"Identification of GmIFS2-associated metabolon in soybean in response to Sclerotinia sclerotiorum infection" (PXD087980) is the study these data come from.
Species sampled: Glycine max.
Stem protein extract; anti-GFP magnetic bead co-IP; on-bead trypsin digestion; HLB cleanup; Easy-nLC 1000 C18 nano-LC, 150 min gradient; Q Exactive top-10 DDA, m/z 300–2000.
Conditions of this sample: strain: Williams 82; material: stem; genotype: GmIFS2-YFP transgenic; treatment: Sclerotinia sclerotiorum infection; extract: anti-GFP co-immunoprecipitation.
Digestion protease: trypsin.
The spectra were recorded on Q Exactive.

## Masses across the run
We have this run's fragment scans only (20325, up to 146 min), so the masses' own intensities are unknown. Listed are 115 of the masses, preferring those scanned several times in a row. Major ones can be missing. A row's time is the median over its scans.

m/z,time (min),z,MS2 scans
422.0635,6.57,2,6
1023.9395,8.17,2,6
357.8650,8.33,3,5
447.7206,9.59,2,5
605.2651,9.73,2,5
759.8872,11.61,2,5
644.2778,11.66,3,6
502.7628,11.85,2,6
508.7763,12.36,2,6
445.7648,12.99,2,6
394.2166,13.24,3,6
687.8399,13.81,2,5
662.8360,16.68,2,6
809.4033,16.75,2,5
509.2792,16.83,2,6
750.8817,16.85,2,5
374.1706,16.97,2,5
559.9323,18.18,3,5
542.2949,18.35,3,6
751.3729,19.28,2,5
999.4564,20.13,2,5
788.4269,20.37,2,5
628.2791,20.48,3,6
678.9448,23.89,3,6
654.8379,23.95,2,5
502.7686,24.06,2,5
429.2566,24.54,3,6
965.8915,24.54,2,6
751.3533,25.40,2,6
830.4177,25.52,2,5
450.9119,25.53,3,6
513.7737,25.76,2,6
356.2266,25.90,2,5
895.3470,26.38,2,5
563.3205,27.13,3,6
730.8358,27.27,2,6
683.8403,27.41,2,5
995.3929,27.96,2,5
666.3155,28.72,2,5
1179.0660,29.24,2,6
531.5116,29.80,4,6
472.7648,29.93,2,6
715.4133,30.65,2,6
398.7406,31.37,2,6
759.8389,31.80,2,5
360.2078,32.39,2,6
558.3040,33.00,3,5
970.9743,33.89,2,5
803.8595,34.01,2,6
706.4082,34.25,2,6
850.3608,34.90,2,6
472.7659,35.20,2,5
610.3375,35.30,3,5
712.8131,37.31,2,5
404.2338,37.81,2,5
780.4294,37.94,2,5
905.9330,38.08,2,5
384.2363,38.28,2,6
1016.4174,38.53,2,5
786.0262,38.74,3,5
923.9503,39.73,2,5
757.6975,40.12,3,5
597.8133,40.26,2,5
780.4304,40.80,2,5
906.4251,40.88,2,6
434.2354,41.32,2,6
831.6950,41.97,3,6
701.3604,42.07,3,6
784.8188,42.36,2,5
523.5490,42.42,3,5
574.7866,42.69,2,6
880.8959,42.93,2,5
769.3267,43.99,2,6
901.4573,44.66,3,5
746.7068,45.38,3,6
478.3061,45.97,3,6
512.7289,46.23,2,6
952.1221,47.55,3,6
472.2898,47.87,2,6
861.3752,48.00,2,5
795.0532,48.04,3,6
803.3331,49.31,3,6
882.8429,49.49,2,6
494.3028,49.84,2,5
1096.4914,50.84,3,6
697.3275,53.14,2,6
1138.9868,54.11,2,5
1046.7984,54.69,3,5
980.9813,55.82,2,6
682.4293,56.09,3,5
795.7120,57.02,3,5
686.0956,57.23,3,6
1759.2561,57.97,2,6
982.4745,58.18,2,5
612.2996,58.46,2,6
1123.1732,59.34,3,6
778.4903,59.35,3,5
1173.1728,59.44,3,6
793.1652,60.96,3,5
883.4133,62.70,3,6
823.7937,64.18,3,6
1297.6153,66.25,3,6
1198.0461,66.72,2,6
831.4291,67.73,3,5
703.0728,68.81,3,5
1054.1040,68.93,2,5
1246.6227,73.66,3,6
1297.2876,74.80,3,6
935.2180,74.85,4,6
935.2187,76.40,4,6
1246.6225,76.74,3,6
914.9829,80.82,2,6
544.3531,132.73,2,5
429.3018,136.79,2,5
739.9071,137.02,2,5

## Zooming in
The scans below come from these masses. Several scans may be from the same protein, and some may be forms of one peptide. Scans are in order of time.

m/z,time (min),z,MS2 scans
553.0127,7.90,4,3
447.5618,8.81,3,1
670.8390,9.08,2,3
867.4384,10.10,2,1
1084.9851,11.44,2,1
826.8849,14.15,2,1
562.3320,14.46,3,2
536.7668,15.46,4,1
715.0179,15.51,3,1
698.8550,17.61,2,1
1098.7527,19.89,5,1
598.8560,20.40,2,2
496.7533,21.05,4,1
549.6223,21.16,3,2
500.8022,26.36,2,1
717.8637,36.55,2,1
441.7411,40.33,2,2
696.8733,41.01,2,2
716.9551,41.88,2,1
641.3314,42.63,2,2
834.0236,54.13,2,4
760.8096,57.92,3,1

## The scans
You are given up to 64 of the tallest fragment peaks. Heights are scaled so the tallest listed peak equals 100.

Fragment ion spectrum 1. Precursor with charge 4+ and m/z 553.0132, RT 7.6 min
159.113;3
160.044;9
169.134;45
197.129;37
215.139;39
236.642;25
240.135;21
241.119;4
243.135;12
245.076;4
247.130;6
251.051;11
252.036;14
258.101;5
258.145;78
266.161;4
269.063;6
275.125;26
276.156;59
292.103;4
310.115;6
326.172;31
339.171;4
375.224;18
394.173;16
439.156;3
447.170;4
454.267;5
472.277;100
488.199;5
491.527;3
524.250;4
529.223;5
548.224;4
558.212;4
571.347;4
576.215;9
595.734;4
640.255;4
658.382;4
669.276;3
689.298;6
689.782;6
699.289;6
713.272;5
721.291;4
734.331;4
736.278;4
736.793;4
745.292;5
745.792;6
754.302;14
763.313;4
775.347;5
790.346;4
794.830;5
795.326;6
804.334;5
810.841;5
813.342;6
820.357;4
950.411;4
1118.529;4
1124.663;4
Annotation: [(276.156, "y2"), (375.224, "y3"), (472.277, "y4"), (236.642, "y4++"), (571.347, "y5"), (658.382, "y6"), (1118.529, "y10"), (243.135, "b2"), (689.298, "b6"), (258.145, "y2-H2O"), (454.267, "y4-H2O"), (810.841, "b14-H2O++"), (215.139, "a2"), (169.134, "internal VP-CO"), (197.129, "internal VP"), (245.076, "internal DE"), (247.130, "internal HH-CO"), (266.161, "internal HK"), (275.125, "internal HH"), (310.115, "internal GDH"), (326.172, "internal PVE"), (439.156, "internal EGDH"), (488.199, "internal KDED")]
Top candidate: IEGDHHHHKDEDTSVPVEK (90%)
Source protein: Dehydrin (LOC100816984, C6TAX7)

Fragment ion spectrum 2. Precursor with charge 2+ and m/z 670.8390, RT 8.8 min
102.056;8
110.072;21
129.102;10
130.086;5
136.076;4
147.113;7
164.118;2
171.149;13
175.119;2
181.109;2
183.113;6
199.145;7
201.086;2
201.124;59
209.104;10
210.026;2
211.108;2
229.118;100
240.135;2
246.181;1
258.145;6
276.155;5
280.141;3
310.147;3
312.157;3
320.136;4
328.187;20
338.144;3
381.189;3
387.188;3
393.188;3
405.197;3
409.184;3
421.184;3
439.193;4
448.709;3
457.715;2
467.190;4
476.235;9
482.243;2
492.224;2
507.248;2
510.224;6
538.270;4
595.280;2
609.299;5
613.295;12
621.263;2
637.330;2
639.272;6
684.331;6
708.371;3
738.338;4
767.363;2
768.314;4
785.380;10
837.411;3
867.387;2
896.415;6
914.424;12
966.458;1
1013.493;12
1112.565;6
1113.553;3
Annotation: [(147.113, "y1"), (276.155, "y2"), (405.197, "y3"), (476.235, "y4"), (613.295, "y5"), (684.331, "y6"), (785.380, "y7"), (914.424, "y8"), (457.715, "y8++"), (1013.493, "y9"), (507.248, "y9++"), (1112.565, "y10"), (229.118, "b2"), (328.187, "b3"), (129.102, "y1-H2O"), (130.086, "y1-NH3"), (258.145, "y2-H2O"), (387.188, "y3-H2O"), (595.280, "y5-H2O"), (767.363, "y7-H2O"), (896.415, "y8-H2O"), (448.709, "y8-H2O++"), (211.108, "b2-H2O"), (201.124, "a2"), (171.149, "internal VV-CO"), (181.109, "internal AH-CO"), (199.145, "internal VV"), (201.086, "internal AE"), (209.104, "internal AH"), (280.141, "internal AHA"), (320.136, "internal HAE-H2O"), (338.144, "internal HAE"), (381.189, "internal TAHA"), (409.184, "internal AHAE"), (439.193, "internal ETAH"), (467.190, "internal HAEE"), (102.056, "imm. E"), (110.072, "imm. H")]
Top candidate: VEVVETAHAEEK (99%)
Source protein: Dehydrin (LOC100816984, C6TAX7)

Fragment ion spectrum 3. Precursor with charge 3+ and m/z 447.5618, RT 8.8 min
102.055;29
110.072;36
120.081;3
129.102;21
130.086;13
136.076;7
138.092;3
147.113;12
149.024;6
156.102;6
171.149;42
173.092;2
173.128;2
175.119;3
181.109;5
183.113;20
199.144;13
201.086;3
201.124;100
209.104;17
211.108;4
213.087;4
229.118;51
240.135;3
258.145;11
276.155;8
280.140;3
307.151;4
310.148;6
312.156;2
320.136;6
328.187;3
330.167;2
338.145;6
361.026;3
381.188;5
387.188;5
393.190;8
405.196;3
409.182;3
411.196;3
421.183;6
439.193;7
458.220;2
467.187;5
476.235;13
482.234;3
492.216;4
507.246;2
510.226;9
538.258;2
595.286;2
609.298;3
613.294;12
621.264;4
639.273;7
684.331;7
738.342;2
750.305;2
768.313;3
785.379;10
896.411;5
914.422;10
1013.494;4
The same neutral mass as scan 2, in a different charge state and at about the same time. Shared peaks include scan 2's y3, y4, y5, y6, y7, y8, y9 and y9++.
Annotation: [(147.113, "y1"), (276.155, "y2"), (405.196, "y3"), (476.235, "y4"), (613.294, "y5"), (307.151, "y5++"), (684.331, "y6"), (785.379, "y7"), (393.190, "y7++"), (914.422, "y8"), (1013.494, "y9"), (507.246, "y9++"), (229.118, "b2"), (328.187, "b3"), (129.102, "y1-H2O"), (130.086, "y1-NH3"), (258.145, "y2-H2O"), (387.188, "y3-H2O"), (458.220, "y4-H2O"), (595.286, "y5-H2O"), (896.411, "y8-H2O"), (211.108, "b2-H2O"), (201.124, "a2"), (171.149, "internal VV-CO"), (173.092, "internal TA"), (181.109, "internal AH-CO"), (199.144, "internal VV"), (201.086, "internal AE"), (209.104, "internal AH"), (280.140, "internal AHA"), (310.148, "internal TAH"), (312.156, "internal VET-H2O"), (320.136, "internal HAE-H2O"), (330.167, "internal VET"), (338.145, "internal HAE"), (381.188, "internal TAHA"), (409.182, "internal AHAE"), (439.193, "internal ETAH"), (467.187, "internal HAEE"), (102.055, "imm. E"), (110.072, "imm. H")]
Top candidate: VEVVETAHAEEK (99%)
Source protein: Dehydrin (LOC100816984, C6TAX7)

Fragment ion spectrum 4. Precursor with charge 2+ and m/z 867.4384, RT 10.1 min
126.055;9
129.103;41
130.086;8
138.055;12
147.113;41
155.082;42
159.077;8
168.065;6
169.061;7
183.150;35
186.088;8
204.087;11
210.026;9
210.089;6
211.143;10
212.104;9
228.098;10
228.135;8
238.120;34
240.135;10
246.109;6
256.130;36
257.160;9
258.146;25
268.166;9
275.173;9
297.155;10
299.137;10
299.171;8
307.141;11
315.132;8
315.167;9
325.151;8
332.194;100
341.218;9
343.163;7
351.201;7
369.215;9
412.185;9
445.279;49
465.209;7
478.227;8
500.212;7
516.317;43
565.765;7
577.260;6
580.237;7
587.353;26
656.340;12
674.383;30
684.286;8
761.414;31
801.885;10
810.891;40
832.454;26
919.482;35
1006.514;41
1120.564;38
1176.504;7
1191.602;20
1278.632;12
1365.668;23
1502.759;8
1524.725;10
Annotation: [(147.113, "y1"), (275.173, "y2"), (332.194, "y3"), (445.279, "y4"), (516.317, "y5"), (587.353, "y6"), (674.383, "y7"), (761.414, "y8"), (832.454, "y9"), (919.482, "y10"), (1006.514, "y11"), (1120.564, "y12"), (1191.602, "y13"), (1278.632, "y14"), (1365.668, "y15"), (810.891, "y18++"), (211.143, "b2"), (268.166, "b3"), (369.215, "b4"), (129.103, "y1-H2O"), (130.086, "y1-NH3"), (257.160, "y2-H2O"), (258.146, "y2-NH3"), (315.167, "y3-NH3"), (801.885, "y18-H2O++"), (351.201, "b4-H2O"), (183.150, "a2"), (341.218, "a4"), (155.082, "internal PG"), (159.077, "internal GT"), (186.088, "internal AN"), (228.098, "internal GTS-H2O"), (238.120, "internal PGT-H2O"), (246.109, "internal GTS"), (256.130, "internal PGT"), (299.171, "internal LGQ"), (343.163, "internal PGTS")]
Top candidate: LPGTSSANSSASSAALGQK (99%)
Source protein: phosphoenolpyruvate carboxylase (PEPC17, I1LCU6)

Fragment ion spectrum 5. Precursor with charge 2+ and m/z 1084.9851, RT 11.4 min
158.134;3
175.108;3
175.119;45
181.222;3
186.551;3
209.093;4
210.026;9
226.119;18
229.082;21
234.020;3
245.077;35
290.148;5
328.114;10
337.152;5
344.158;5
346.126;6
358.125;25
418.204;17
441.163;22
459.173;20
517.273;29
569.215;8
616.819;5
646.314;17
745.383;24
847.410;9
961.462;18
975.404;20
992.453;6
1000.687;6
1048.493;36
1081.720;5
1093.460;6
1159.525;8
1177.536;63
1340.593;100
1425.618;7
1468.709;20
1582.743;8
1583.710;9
Annotation: [(175.119, "y1"), (290.148, "y2"), (418.204, "y3"), (517.273, "y4"), (646.314, "y5"), (745.383, "y6"), (961.462, "y8"), (1048.493, "y9"), (1177.536, "y10"), (1340.593, "y11"), (1468.709, "y12"), (1582.743, "y13"), (229.082, "b2"), (358.125, "b3"), (459.173, "b4"), (1159.525, "y10-H2O"), (441.163, "b4-H2O"), (569.215, "b5-H2O"), (975.404, "b8-NH3"), (245.077, "internal DE"), (328.114, "internal DET-H2O"), (344.158, "internal TQN"), (346.126, "internal DET")]
Top candidate: (ac)-ADETQNKYESSEVEVQDR (99%)
Source protein: Dehydrin (LOC100816984, C6TAX7)

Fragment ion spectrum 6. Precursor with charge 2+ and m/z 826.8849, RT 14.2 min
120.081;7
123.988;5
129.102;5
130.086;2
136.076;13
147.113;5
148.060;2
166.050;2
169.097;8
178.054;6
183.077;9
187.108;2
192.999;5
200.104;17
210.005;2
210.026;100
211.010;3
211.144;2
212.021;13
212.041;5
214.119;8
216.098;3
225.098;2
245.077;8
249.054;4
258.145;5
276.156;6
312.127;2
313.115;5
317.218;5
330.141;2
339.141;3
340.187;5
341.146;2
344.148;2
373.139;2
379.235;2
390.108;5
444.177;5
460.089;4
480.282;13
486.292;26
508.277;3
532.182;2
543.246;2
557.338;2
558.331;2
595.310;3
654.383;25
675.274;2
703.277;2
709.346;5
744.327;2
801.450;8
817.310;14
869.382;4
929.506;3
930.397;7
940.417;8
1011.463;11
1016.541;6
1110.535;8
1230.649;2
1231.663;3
Annotation: [(147.113, "y1"), (317.218, "y3"), (480.282, "y4"), (595.310, "y5"), (709.346, "y6"), (869.382, "y7"), (940.417, "y8"), (1011.463, "y9"), (1110.535, "y10"), (200.104, "b2"), (444.177, "b4"), (543.246, "b5"), (129.102, "y1-H2O"), (130.086, "y1-NH3"), (183.077, "b2-NH3"), (344.148, "internal EDV"), (373.139, "internal QED"), (390.108, "internal C(cam)ND"), (136.076, "imm. Y")]
Top candidate: AQEDVVAAC(cam)NDYGIK (99%)
Source protein: phosphoenolpyruvate carboxylase (PEPC17, I1LCU6)

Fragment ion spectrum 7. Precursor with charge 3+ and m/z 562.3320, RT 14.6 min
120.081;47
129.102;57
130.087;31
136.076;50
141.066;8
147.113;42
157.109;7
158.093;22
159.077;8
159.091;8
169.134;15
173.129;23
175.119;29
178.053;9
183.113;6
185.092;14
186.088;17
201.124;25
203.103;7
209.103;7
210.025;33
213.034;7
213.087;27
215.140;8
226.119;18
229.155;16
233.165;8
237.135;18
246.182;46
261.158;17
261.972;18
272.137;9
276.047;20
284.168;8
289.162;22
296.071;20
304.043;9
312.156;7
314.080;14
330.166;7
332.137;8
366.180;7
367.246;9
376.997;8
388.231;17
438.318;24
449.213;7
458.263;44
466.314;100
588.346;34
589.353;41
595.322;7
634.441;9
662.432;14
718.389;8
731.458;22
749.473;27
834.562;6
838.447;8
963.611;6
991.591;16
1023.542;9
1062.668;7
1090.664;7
Annotation: [(147.113, "y1"), (246.182, "y2"), (458.263, "y4"), (595.322, "y5"), (1023.542, "y9"), (367.246, "b3"), (466.314, "b4"), (662.432, "b6"), (749.473, "b7"), (991.591, "b9"), (1090.664, "b10"), (129.102, "y1-H2O"), (130.087, "y1-NH3"), (229.155, "y2-NH3"), (289.162, "y5-H2O++"), (237.135, "b2-NH3"), (175.119, "b3-H2O++"), (731.458, "b7-H2O"), (438.318, "a4"), (634.441, "a6"), (1062.668, "a10"), (312.156, "internal PDV"), (330.166, "internal SIE"), (366.180, "internal EVH"), (449.213, "internal VHPD")]
Top candidate: RPLVPVSIEVHPDVK (99%)
Source protein: phosphoenolpyruvate carboxylase (PEPC17, I1LCU6)

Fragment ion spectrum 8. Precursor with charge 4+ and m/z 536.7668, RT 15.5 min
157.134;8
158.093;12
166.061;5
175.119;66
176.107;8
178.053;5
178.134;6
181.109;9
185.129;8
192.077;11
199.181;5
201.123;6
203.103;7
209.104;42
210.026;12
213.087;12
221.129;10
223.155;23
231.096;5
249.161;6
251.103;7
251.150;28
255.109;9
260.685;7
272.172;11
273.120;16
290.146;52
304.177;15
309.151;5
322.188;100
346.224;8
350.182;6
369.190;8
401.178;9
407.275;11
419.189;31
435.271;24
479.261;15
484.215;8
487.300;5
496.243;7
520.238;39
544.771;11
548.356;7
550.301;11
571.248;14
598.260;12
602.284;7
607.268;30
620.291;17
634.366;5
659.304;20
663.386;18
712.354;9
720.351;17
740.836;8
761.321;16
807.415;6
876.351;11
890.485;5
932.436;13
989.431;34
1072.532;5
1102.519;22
Annotation: [(175.119, "y1"), (290.146, "y2"), (419.189, "y3"), (520.238, "y4"), (607.268, "y5"), (720.351, "y6"), (932.436, "y8"), (544.771, "y9++"), (602.284, "y10++"), (659.304, "y11++"), (740.836, "y12++"), (185.129, "b2"), (322.188, "b3"), (435.271, "b4"), (548.356, "b5"), (663.386, "b6"), (712.354, "b12++"), (158.093, "y1-NH3"), (273.120, "y2-NH3"), (401.178, "y3-H2O"), (304.177, "b3-H2O"), (157.134, "a2"), (407.275, "a4"), (181.109, "internal AH-CO"), (201.123, "internal LS"), (203.103, "internal TE-CO"), (209.104, "internal AH"), (213.087, "internal PD"), (223.155, "internal HL-CO"), (231.096, "internal TE"), (251.150, "internal HL"), (369.190, "internal DRP"), (479.261, "internal HLLD"), (484.215, "internal DRPD")]
Top candidate: IAHLLDYNDRPDLSTEDR at M+1 (99%)
Source protein: phosphoenolpyruvate carboxylase (PEPC17, I1LCU6)

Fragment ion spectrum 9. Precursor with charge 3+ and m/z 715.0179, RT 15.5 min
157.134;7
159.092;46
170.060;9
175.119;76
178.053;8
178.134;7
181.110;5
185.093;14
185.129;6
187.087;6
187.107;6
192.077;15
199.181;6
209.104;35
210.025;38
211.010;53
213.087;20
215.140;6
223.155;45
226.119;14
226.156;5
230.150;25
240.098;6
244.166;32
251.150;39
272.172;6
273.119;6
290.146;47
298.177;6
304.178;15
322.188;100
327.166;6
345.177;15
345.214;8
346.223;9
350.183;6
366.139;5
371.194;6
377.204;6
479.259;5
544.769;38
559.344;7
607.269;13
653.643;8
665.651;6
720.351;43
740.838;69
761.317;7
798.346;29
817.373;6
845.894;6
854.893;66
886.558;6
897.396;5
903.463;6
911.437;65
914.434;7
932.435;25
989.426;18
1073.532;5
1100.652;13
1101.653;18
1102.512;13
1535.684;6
Annotation: [(175.119, "y1"), (290.146, "y2"), (607.269, "y5"), (720.351, "y6"), (932.435, "y8"), (544.769, "y9++"), (740.838, "y12++"), (798.346, "y13++"), (854.893, "y14++"), (911.437, "y15++"), (653.643, "y16+++"), (185.129, "b2"), (322.188, "b3"), (273.119, "y2-NH3"), (817.373, "y7-H2O"), (845.894, "y14-H2O++"), (304.178, "b3-H2O"), (157.134, "a2"), (181.110, "internal AH-CO"), (185.093, "internal PD-CO"), (209.104, "internal AH"), (213.087, "internal PD"), (223.155, "internal HL-CO"), (251.150, "internal HL"), (479.259, "internal HLLD")]
Top candidate: IAHLLDYNDRPDLSTEDR (99%)
Source protein: phosphoenolpyruvate carboxylase (PEPC17, I1LCU6)

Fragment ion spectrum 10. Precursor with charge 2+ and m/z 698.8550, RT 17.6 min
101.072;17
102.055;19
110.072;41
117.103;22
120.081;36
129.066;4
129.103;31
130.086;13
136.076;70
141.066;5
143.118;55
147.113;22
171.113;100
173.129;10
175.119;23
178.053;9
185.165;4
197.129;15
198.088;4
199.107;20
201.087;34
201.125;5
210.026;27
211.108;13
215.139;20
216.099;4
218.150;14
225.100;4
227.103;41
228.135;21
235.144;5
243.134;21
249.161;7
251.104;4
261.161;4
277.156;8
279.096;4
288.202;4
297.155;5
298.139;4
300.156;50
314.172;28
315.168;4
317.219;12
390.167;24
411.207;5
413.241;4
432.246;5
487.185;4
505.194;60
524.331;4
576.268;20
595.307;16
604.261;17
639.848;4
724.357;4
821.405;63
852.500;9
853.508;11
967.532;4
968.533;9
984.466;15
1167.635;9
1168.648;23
Annotation: [(147.113, "y1"), (218.150, "y2"), (317.219, "y3"), (432.246, "y4"), (595.307, "y5"), (724.357, "y6"), (821.405, "y7"), (411.207, "y7++"), (984.466, "y8"), (171.113, "b2"), (300.156, "b3"), (413.241, "b4"), (129.103, "y1-H2O"), (130.086, "y1-NH3"), (201.125, "y2-NH3"), (143.118, "a2"), (314.172, "internal AEL"), (390.167, "internal YPE"), (505.194, "internal PEYD"), (604.261, "internal PEYDV"), (102.055, "imm. E"), (136.076, "imm. Y")]
Top candidate: VAELYPEYDVAK (99%)
Source protein: NAD-dependent epimerase/dehydratase domain-containing protein (LOC100806281, A0A0R4J4L1)

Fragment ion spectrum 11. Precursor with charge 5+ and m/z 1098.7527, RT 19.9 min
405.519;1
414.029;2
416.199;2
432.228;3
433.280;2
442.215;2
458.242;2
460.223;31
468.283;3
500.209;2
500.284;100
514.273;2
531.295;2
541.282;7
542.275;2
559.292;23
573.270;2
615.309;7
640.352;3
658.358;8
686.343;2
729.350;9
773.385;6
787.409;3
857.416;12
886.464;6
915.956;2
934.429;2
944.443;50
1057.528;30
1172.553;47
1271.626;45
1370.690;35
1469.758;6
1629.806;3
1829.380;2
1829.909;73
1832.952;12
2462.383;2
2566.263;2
Annotation: -
Top candidate: no peptide assigned

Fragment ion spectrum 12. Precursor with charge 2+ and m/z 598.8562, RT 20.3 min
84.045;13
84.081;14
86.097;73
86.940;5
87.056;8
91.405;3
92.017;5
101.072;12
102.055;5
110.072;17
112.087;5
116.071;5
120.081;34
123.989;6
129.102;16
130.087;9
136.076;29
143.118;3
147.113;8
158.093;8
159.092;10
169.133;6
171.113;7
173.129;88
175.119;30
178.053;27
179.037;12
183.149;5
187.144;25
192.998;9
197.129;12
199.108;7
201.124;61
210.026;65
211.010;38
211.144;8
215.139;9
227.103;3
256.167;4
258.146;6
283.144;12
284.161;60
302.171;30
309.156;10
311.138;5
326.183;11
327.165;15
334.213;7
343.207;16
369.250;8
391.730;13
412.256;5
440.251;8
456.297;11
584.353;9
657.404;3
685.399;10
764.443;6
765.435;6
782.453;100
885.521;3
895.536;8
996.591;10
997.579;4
Annotation: [(175.119, "y1"), (343.207, "y3"), (456.297, "y4"), (584.353, "y5"), (685.399, "y6"), (782.453, "y7"), (391.730, "y7++"), (895.536, "y8"), (996.591, "y9"), (201.124, "b2"), (302.171, "b3"), (158.093, "y1-NH3"), (326.183, "y3-NH3"), (764.443, "y7-H2O"), (284.161, "b3-H2O"), (173.129, "a2"), (171.113, "internal PT-CO"), (183.149, "internal LP-CO"), (187.144, "internal LT-CO"), (197.129, "internal LT-H2O"), (199.108, "internal PT"), (211.144, "internal LP"), (215.139, "internal LT"), (309.156, "internal PTQ-H2O"), (327.165, "internal PTQ"), (440.251, "internal LPTQ"), (84.045, "imm. Q-NH3"), (86.097, "imm. L/I"), (101.072, "imm. Q"), (112.087, "imm. R-NH3")]
Top candidate: SLTLPTQLPAR (99%)
Source protein: phosphoenolpyruvate carboxylase (PEPC17, I1LCU6)

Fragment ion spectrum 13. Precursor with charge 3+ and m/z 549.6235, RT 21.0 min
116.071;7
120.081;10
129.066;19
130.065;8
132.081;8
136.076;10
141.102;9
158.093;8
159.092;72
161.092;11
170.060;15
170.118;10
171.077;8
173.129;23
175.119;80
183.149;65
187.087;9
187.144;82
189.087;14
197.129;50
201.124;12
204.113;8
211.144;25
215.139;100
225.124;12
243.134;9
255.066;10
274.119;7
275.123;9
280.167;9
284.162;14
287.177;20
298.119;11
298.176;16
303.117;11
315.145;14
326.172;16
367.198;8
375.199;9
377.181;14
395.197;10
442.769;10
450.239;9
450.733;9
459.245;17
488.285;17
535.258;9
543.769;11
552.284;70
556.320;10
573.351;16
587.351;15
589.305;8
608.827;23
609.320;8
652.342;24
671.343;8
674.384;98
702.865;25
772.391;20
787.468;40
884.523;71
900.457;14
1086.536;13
Annotation: [(175.119, "y1"), (573.351, "y4"), (287.177, "y4++"), (459.245, "y7++"), (552.284, "y8++"), (608.827, "y9++"), (652.342, "y10++"), (702.865, "y11++"), (243.134, "b2"), (158.093, "y1-NH3"), (556.320, "y4-NH3"), (671.343, "y5-NH3"), (772.391, "y6-NH3"), (900.457, "y7-NH3"), (450.239, "y7-H2O++"), (450.733, "y7-NH3++"), (1086.536, "y8-NH3"), (543.769, "y8-NH3++"), (225.124, "b2-H2O"), (326.172, "b3-H2O"), (215.139, "a2"), (161.092, "internal TS-CO"), (171.077, "internal TS-H2O"), (173.129, "internal SI-CO"), (189.087, "internal TS"), (201.124, "internal SI"), (315.145, "internal WQ"), (159.092, "imm. W")]
Top candidate: EITSIWQTDELRR (99%)
Source protein: phosphoenolpyruvate carboxylase (PEPC17, I1LCU6)
Further peaks fit a co-eluting peptide: TIPLSVIAER, charge 2, m/z 549.83; its peaks: y3 375.199, y4 488.285, y5 587.351, y6 674.384, y7 787.468, y8 884.523

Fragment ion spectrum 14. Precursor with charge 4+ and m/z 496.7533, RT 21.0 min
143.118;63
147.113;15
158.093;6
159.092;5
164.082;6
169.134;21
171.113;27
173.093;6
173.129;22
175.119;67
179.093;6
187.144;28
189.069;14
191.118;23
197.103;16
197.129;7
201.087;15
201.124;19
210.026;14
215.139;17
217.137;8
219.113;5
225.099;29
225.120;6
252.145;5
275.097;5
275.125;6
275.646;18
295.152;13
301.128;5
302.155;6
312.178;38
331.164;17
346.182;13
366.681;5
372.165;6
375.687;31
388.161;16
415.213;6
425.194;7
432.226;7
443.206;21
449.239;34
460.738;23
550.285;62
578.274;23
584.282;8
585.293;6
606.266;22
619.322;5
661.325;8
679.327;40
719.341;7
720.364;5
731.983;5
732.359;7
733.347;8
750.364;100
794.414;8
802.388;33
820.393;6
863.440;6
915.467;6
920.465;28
Annotation: [(175.119, "y1"), (312.178, "y2"), (449.239, "y3"), (225.120, "y3++"), (550.285, "y4"), (275.646, "y4++"), (679.327, "y5"), (750.364, "y6"), (375.687, "y6++"), (863.440, "y7"), (432.226, "y7++"), (920.465, "y8"), (460.738, "y8++"), (219.113, "b2"), (443.206, "b4"), (606.266, "b5"), (719.341, "b6"), (820.393, "b7"), (158.093, "y1-NH3"), (295.152, "y2-NH3"), (661.325, "y5-H2O"), (331.164, "y5-H2O++"), (732.359, "y6-H2O"), (733.347, "y6-NH3"), (366.681, "y6-H2O++"), (425.194, "b4-H2O"), (802.388, "b7-H2O"), (915.467, "b8-H2O"), (191.118, "a2"), (578.274, "a5"), (143.118, "internal GI-CO"), (171.113, "internal GI"), (173.093, "internal AE-CO"), (187.144, "internal LT-CO"), (189.069, "internal MG"), (197.103, "internal SH-CO"), (197.129, "internal LT-H2O"), (201.087, "internal AE"), (215.139, "internal LT"), (225.099, "internal SH"), (275.125, "internal HH"), (301.128, "internal HY"), (302.155, "internal LMG"), (346.182, "internal TLM"), (372.165, "internal FSH"), (388.161, "internal SHY")]
Top candidate: AFSHYLTLMGIAETHHR (99%)
Source protein: phosphoenolpyruvate carboxylase (PEPC17, I1LCU6)

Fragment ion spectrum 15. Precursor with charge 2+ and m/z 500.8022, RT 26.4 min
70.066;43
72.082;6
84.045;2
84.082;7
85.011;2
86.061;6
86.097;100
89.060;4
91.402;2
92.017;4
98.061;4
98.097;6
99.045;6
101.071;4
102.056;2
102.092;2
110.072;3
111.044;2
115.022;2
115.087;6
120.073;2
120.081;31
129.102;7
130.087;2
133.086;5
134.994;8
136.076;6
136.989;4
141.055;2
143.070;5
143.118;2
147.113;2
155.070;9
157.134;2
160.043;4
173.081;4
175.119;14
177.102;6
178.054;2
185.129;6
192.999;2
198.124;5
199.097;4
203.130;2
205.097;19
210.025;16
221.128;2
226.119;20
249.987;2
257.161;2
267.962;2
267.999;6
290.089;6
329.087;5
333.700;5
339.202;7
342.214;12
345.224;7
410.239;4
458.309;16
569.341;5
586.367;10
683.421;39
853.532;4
Annotation: [(175.119, "y1"), (345.224, "y3"), (458.309, "y4"), (586.367, "y5"), (683.421, "y6"), (342.214, "y6++"), (853.532, "y8"), (205.097, "b2"), (257.161, "y2-NH3"), (569.341, "y5-NH3"), (333.700, "y6-NH3++"), (177.102, "a2"), (157.134, "internal IA-CO"), (185.129, "internal IA"), (198.124, "internal PQ-CO"), (226.119, "internal PQ"), (339.202, "internal LPQ"), (410.239, "internal PQIA"), (70.066, "imm. P"), (72.082, "imm. V"), (84.045, "imm. Q-NH3"), (86.097, "imm. L/I"), (101.071, "imm. Q"), (120.081, "imm. F")]
Top candidate: FGLPQIAVR (99%)
Source protein: phosphoenolpyruvate carboxylase (PEPC17, I1LCU6)

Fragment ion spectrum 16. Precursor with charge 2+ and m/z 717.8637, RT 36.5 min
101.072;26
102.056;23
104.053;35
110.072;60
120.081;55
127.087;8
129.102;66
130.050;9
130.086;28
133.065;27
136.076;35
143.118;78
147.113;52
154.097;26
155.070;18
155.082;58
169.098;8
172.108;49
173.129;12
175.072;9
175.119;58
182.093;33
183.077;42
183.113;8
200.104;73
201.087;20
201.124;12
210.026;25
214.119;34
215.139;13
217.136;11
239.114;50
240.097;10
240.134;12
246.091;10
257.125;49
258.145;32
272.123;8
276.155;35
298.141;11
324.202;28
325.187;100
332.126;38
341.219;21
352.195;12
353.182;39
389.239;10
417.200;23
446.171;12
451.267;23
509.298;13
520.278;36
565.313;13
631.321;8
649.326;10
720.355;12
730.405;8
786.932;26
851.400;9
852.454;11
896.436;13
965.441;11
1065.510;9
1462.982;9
Annotation: [(147.113, "y1"), (276.155, "y2"), (389.239, "y3"), (520.278, "y4"), (649.326, "y5"), (720.355, "y6"), (851.400, "y7"), (965.441, "y8"), (200.104, "b2"), (257.125, "b3"), (129.102, "y1-H2O"), (130.086, "y1-NH3"), (258.145, "y2-H2O"), (631.321, "y5-H2O"), (417.200, "y7-H2O++"), (182.093, "b2-H2O"), (183.077, "b2-NH3"), (239.114, "b3-H2O"), (240.097, "b3-NH3"), (352.195, "b4-H2O"), (353.182, "b4-NH3"), (451.267, "b5-H2O"), (565.313, "b6-H2O"), (896.436, "b9-H2O"), (101.072, "a1"), (172.108, "a2"), (201.087, "internal AE"), (214.119, "internal VN"), (246.091, "internal NM"), (332.126, "internal MAE"), (341.219, "internal AGIV"), (446.171, "internal NMAE"), (102.056, "imm. E"), (104.053, "imm. M")]
Top candidate: QAGIVNMAEMLEK at M+1 (99%)
Source protein: phosphoenolpyruvate carboxylase (PEPC17, I1LCU6)

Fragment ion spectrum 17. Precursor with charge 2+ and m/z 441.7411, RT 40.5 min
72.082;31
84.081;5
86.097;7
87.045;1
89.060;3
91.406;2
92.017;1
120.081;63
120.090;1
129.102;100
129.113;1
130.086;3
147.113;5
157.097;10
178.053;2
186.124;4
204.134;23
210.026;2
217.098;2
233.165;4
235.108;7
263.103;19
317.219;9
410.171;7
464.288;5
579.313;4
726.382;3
Annotation: [(147.113, "y1"), (204.134, "y2"), (317.219, "y3"), (464.288, "y4"), (579.313, "y5"), (726.382, "y6"), (157.097, "b2"), (130.086, "y1-NH3"), (186.124, "y2-H2O"), (129.102, "a2"), (235.108, "internal FD-CO"), (263.103, "internal FD"), (410.171, "internal FDF"), (72.082, "imm. V"), (84.081, "imm. K-NH3"), (86.097, "imm. L/I"), (120.081, "imm. F")]
Top candidate: GVFDFLGK (99%)
Source protein: Dehydrin (LOC100816984, C6TAX7)

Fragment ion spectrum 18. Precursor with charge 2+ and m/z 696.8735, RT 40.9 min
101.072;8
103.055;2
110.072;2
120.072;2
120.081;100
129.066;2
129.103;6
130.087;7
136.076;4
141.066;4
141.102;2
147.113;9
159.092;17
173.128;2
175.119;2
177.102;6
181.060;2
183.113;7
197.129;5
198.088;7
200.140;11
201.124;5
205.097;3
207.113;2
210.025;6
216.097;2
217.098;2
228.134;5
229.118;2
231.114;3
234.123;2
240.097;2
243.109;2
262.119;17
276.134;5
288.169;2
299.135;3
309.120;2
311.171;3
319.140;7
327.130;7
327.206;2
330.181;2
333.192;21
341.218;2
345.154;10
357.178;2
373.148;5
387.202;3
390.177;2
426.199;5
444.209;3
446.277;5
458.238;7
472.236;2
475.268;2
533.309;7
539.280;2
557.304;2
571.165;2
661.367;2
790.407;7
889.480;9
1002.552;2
Annotation: [(147.113, "y1"), (333.192, "y2"), (446.277, "y3"), (533.309, "y4"), (661.367, "y5"), (790.407, "y6"), (889.480, "y7"), (129.066, "b2"), (276.134, "b3"), (390.177, "b4"), (129.103, "y1-H2O"), (130.087, "y1-NH3"), (373.148, "b4-NH3"), (101.072, "a2"), (173.128, "internal SL-CO"), (177.102, "internal GF-CO"), (183.113, "internal SL-H2O"), (198.088, "internal QS-H2O"), (200.140, "internal NI-CO"), (201.124, "internal SL"), (205.097, "internal GF"), (216.097, "internal QS"), (228.134, "internal NI"), (229.118, "internal VE"), (234.123, "internal FN-CO"), (262.119, "internal FN"), (319.140, "internal GFN"), (357.178, "internal VEQ"), (387.202, "internal SLW"), (444.209, "internal VEQS"), (120.081, "imm. F"), (159.092, "imm. W")]
Top candidate: AGFNIVEQSLWK at M+1 (99%)
Source protein: phosphoenolpyruvate carboxylase (PEPC17, I1LCU6)

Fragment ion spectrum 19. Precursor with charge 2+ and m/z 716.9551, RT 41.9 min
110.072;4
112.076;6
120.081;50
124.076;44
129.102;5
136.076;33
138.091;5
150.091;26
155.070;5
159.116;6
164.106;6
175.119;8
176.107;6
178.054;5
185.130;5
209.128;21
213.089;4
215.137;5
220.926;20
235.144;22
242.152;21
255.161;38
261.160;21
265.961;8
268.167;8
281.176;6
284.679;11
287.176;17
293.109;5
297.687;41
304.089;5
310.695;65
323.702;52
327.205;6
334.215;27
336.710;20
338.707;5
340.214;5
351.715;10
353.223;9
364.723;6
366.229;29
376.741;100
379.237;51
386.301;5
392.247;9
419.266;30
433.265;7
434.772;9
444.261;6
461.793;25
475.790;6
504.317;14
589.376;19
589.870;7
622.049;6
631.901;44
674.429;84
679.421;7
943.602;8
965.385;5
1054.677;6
Annotation: -
Top candidate: no reliable match

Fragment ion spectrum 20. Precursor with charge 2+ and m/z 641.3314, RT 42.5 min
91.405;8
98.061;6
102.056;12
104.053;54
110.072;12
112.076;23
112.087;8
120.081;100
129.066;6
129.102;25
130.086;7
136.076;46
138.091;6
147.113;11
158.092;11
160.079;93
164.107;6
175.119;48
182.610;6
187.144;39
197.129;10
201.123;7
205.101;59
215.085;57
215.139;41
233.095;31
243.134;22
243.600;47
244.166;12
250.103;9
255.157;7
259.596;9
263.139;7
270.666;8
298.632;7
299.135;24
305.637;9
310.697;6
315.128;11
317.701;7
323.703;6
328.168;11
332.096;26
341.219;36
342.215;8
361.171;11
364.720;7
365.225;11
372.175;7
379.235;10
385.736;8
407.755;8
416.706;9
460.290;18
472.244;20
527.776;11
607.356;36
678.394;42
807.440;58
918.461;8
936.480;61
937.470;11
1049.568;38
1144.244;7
Annotation: [(175.119, "y1"), (460.290, "y4"), (607.356, "y5"), (678.394, "y6"), (807.440, "y7"), (936.480, "y8"), (1049.568, "y9"), (233.095, "b2"), (158.092, "y1-NH3"), (342.215, "y3-NH3"), (918.461, "y8-H2O"), (215.085, "b2-H2O"), (328.168, "b3-H2O"), (205.101, "a2"), (187.144, "internal TL-CO"), (197.129, "internal TL-H2O"), (215.139, "internal TL"), (243.134, "internal LE"), (372.175, "internal LEE"), (102.056, "imm. E"), (104.053, "imm. M"), (112.087, "imm. R-NH3"), (120.081, "imm. F")]
Top candidate: MTLEEAFTLAR (99%)
Source protein: phosphoenolpyruvate carboxylase (PEPC17, I1LCU6)

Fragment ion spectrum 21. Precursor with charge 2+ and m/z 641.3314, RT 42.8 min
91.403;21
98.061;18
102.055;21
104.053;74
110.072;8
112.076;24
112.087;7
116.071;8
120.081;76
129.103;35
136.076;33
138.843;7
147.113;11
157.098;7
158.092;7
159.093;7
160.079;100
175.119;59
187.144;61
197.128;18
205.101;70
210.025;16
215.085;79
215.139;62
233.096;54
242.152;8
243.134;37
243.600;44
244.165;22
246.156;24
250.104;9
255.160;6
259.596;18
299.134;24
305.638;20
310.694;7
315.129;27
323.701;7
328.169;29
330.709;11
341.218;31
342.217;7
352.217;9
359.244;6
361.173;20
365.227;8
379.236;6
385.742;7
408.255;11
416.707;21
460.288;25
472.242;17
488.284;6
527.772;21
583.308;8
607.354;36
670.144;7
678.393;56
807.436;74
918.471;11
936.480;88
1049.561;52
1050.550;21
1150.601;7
Same precursor as scan 20 and at about the same time. Shared peaks include that scan's b2, y1, y4, y5, y6, y7, y8 and y9.
Annotation: [(175.119, "y1"), (246.156, "y2"), (359.244, "y3"), (460.288, "y4"), (607.354, "y5"), (678.393, "y6"), (807.436, "y7"), (936.480, "y8"), (1049.561, "y9"), (1150.601, "y10"), (233.096, "b2"), (158.092, "y1-NH3"), (342.217, "y3-NH3"), (918.471, "y8-H2O"), (215.085, "b2-H2O"), (328.169, "b3-H2O"), (205.101, "a2"), (187.144, "internal TL-CO"), (197.128, "internal TL-H2O"), (215.139, "internal TL"), (243.134, "internal LE"), (102.055, "imm. E"), (104.053, "imm. M"), (112.087, "imm. R-NH3"), (120.081, "imm. F")]
Top candidate: MTLEEAFTLAR (99%)
Source protein: phosphoenolpyruvate carboxylase (PEPC17, I1LCU6)

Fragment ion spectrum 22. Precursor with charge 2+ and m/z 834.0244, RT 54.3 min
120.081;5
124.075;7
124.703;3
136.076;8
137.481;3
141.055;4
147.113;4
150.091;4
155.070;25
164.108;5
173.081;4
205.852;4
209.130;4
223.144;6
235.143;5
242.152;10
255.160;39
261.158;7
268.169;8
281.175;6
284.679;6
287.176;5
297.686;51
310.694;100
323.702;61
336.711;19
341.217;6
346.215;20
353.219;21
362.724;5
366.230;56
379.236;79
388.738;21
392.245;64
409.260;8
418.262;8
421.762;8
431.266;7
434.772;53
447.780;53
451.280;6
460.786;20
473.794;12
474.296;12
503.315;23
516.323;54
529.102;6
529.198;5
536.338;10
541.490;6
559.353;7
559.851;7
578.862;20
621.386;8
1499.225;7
Annotation: -
Top candidate: unidentified

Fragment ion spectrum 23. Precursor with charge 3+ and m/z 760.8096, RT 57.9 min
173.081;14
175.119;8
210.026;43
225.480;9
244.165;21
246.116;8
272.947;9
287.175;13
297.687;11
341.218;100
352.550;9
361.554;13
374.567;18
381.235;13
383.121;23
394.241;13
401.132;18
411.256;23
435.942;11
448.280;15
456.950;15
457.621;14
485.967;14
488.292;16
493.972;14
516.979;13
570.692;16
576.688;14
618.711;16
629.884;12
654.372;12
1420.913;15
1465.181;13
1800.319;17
Annotation: -
Top candidate: none found

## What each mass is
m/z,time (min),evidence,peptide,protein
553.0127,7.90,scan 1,IEGDHHHHKDEDTSVPVEK,Dehydrin (C6TAX7)
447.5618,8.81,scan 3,VEVVETAHAEEK,Dehydrin (C6TAX7)
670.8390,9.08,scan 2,VEVVETAHAEEK,Dehydrin (C6TAX7)
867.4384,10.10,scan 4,LPGTSSANSSASSAALGQK,PEPC17
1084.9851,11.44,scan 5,(ac)-ADETQNKYESSEVEVQDR,Dehydrin (C6TAX7)
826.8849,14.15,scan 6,AQEDVVAAC(cam)NDYGIK,PEPC17
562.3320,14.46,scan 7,RPLVPVSIEVHPDVK,PEPC17
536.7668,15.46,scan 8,IAHLLDYNDRPDLSTEDR at M+1,PEPC17
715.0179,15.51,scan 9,IAHLLDYNDRPDLSTEDR,PEPC17
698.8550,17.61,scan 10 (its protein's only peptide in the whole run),VAELYPEYDVAK,NAD-dependent epimerase/dehydratase domain-containing protein (A0A0R4J4L1) (rests on one peptide)
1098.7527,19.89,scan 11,no label,-
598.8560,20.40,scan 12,SLTLPTQLPAR,PEPC17
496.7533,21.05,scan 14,AFSHYLTLMGIAETHHR,PEPC17
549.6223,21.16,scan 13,EITSIWQTDELRR,PEPC17
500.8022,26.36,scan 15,FGLPQIAVR,PEPC17
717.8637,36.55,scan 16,QAGIVNMAEMLEK at M+1,PEPC17
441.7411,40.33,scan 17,GVFDFLGK,Dehydrin (C6TAX7)
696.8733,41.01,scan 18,AGFNIVEQSLWK at M+1,PEPC17
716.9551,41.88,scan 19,no label,-
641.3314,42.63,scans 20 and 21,MTLEEAFTLAR,PEPC17
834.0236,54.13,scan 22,no label,-
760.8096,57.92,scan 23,no label,-

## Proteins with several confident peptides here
- Scans 1, 2, 3, 5 and 17: 4 peptides of Dehydrin (LOC100816984, C6TAX7). These scans cover residues 2-27 and 104-134 of its 214 residues.
- Scans 4, 6, 7, 8, 9, 12, 13, 14, 15, 16, 18, 20 and 21: 11 peptides of phosphoenolpyruvate carboxylase (PEPC17, I1LCU6). These scans cover residues 59-71, 80-107, 170-187, 197-209, 220-231, 341-351, 401-419, 576-590, 713-727 and 774-782 of its 1032 residues.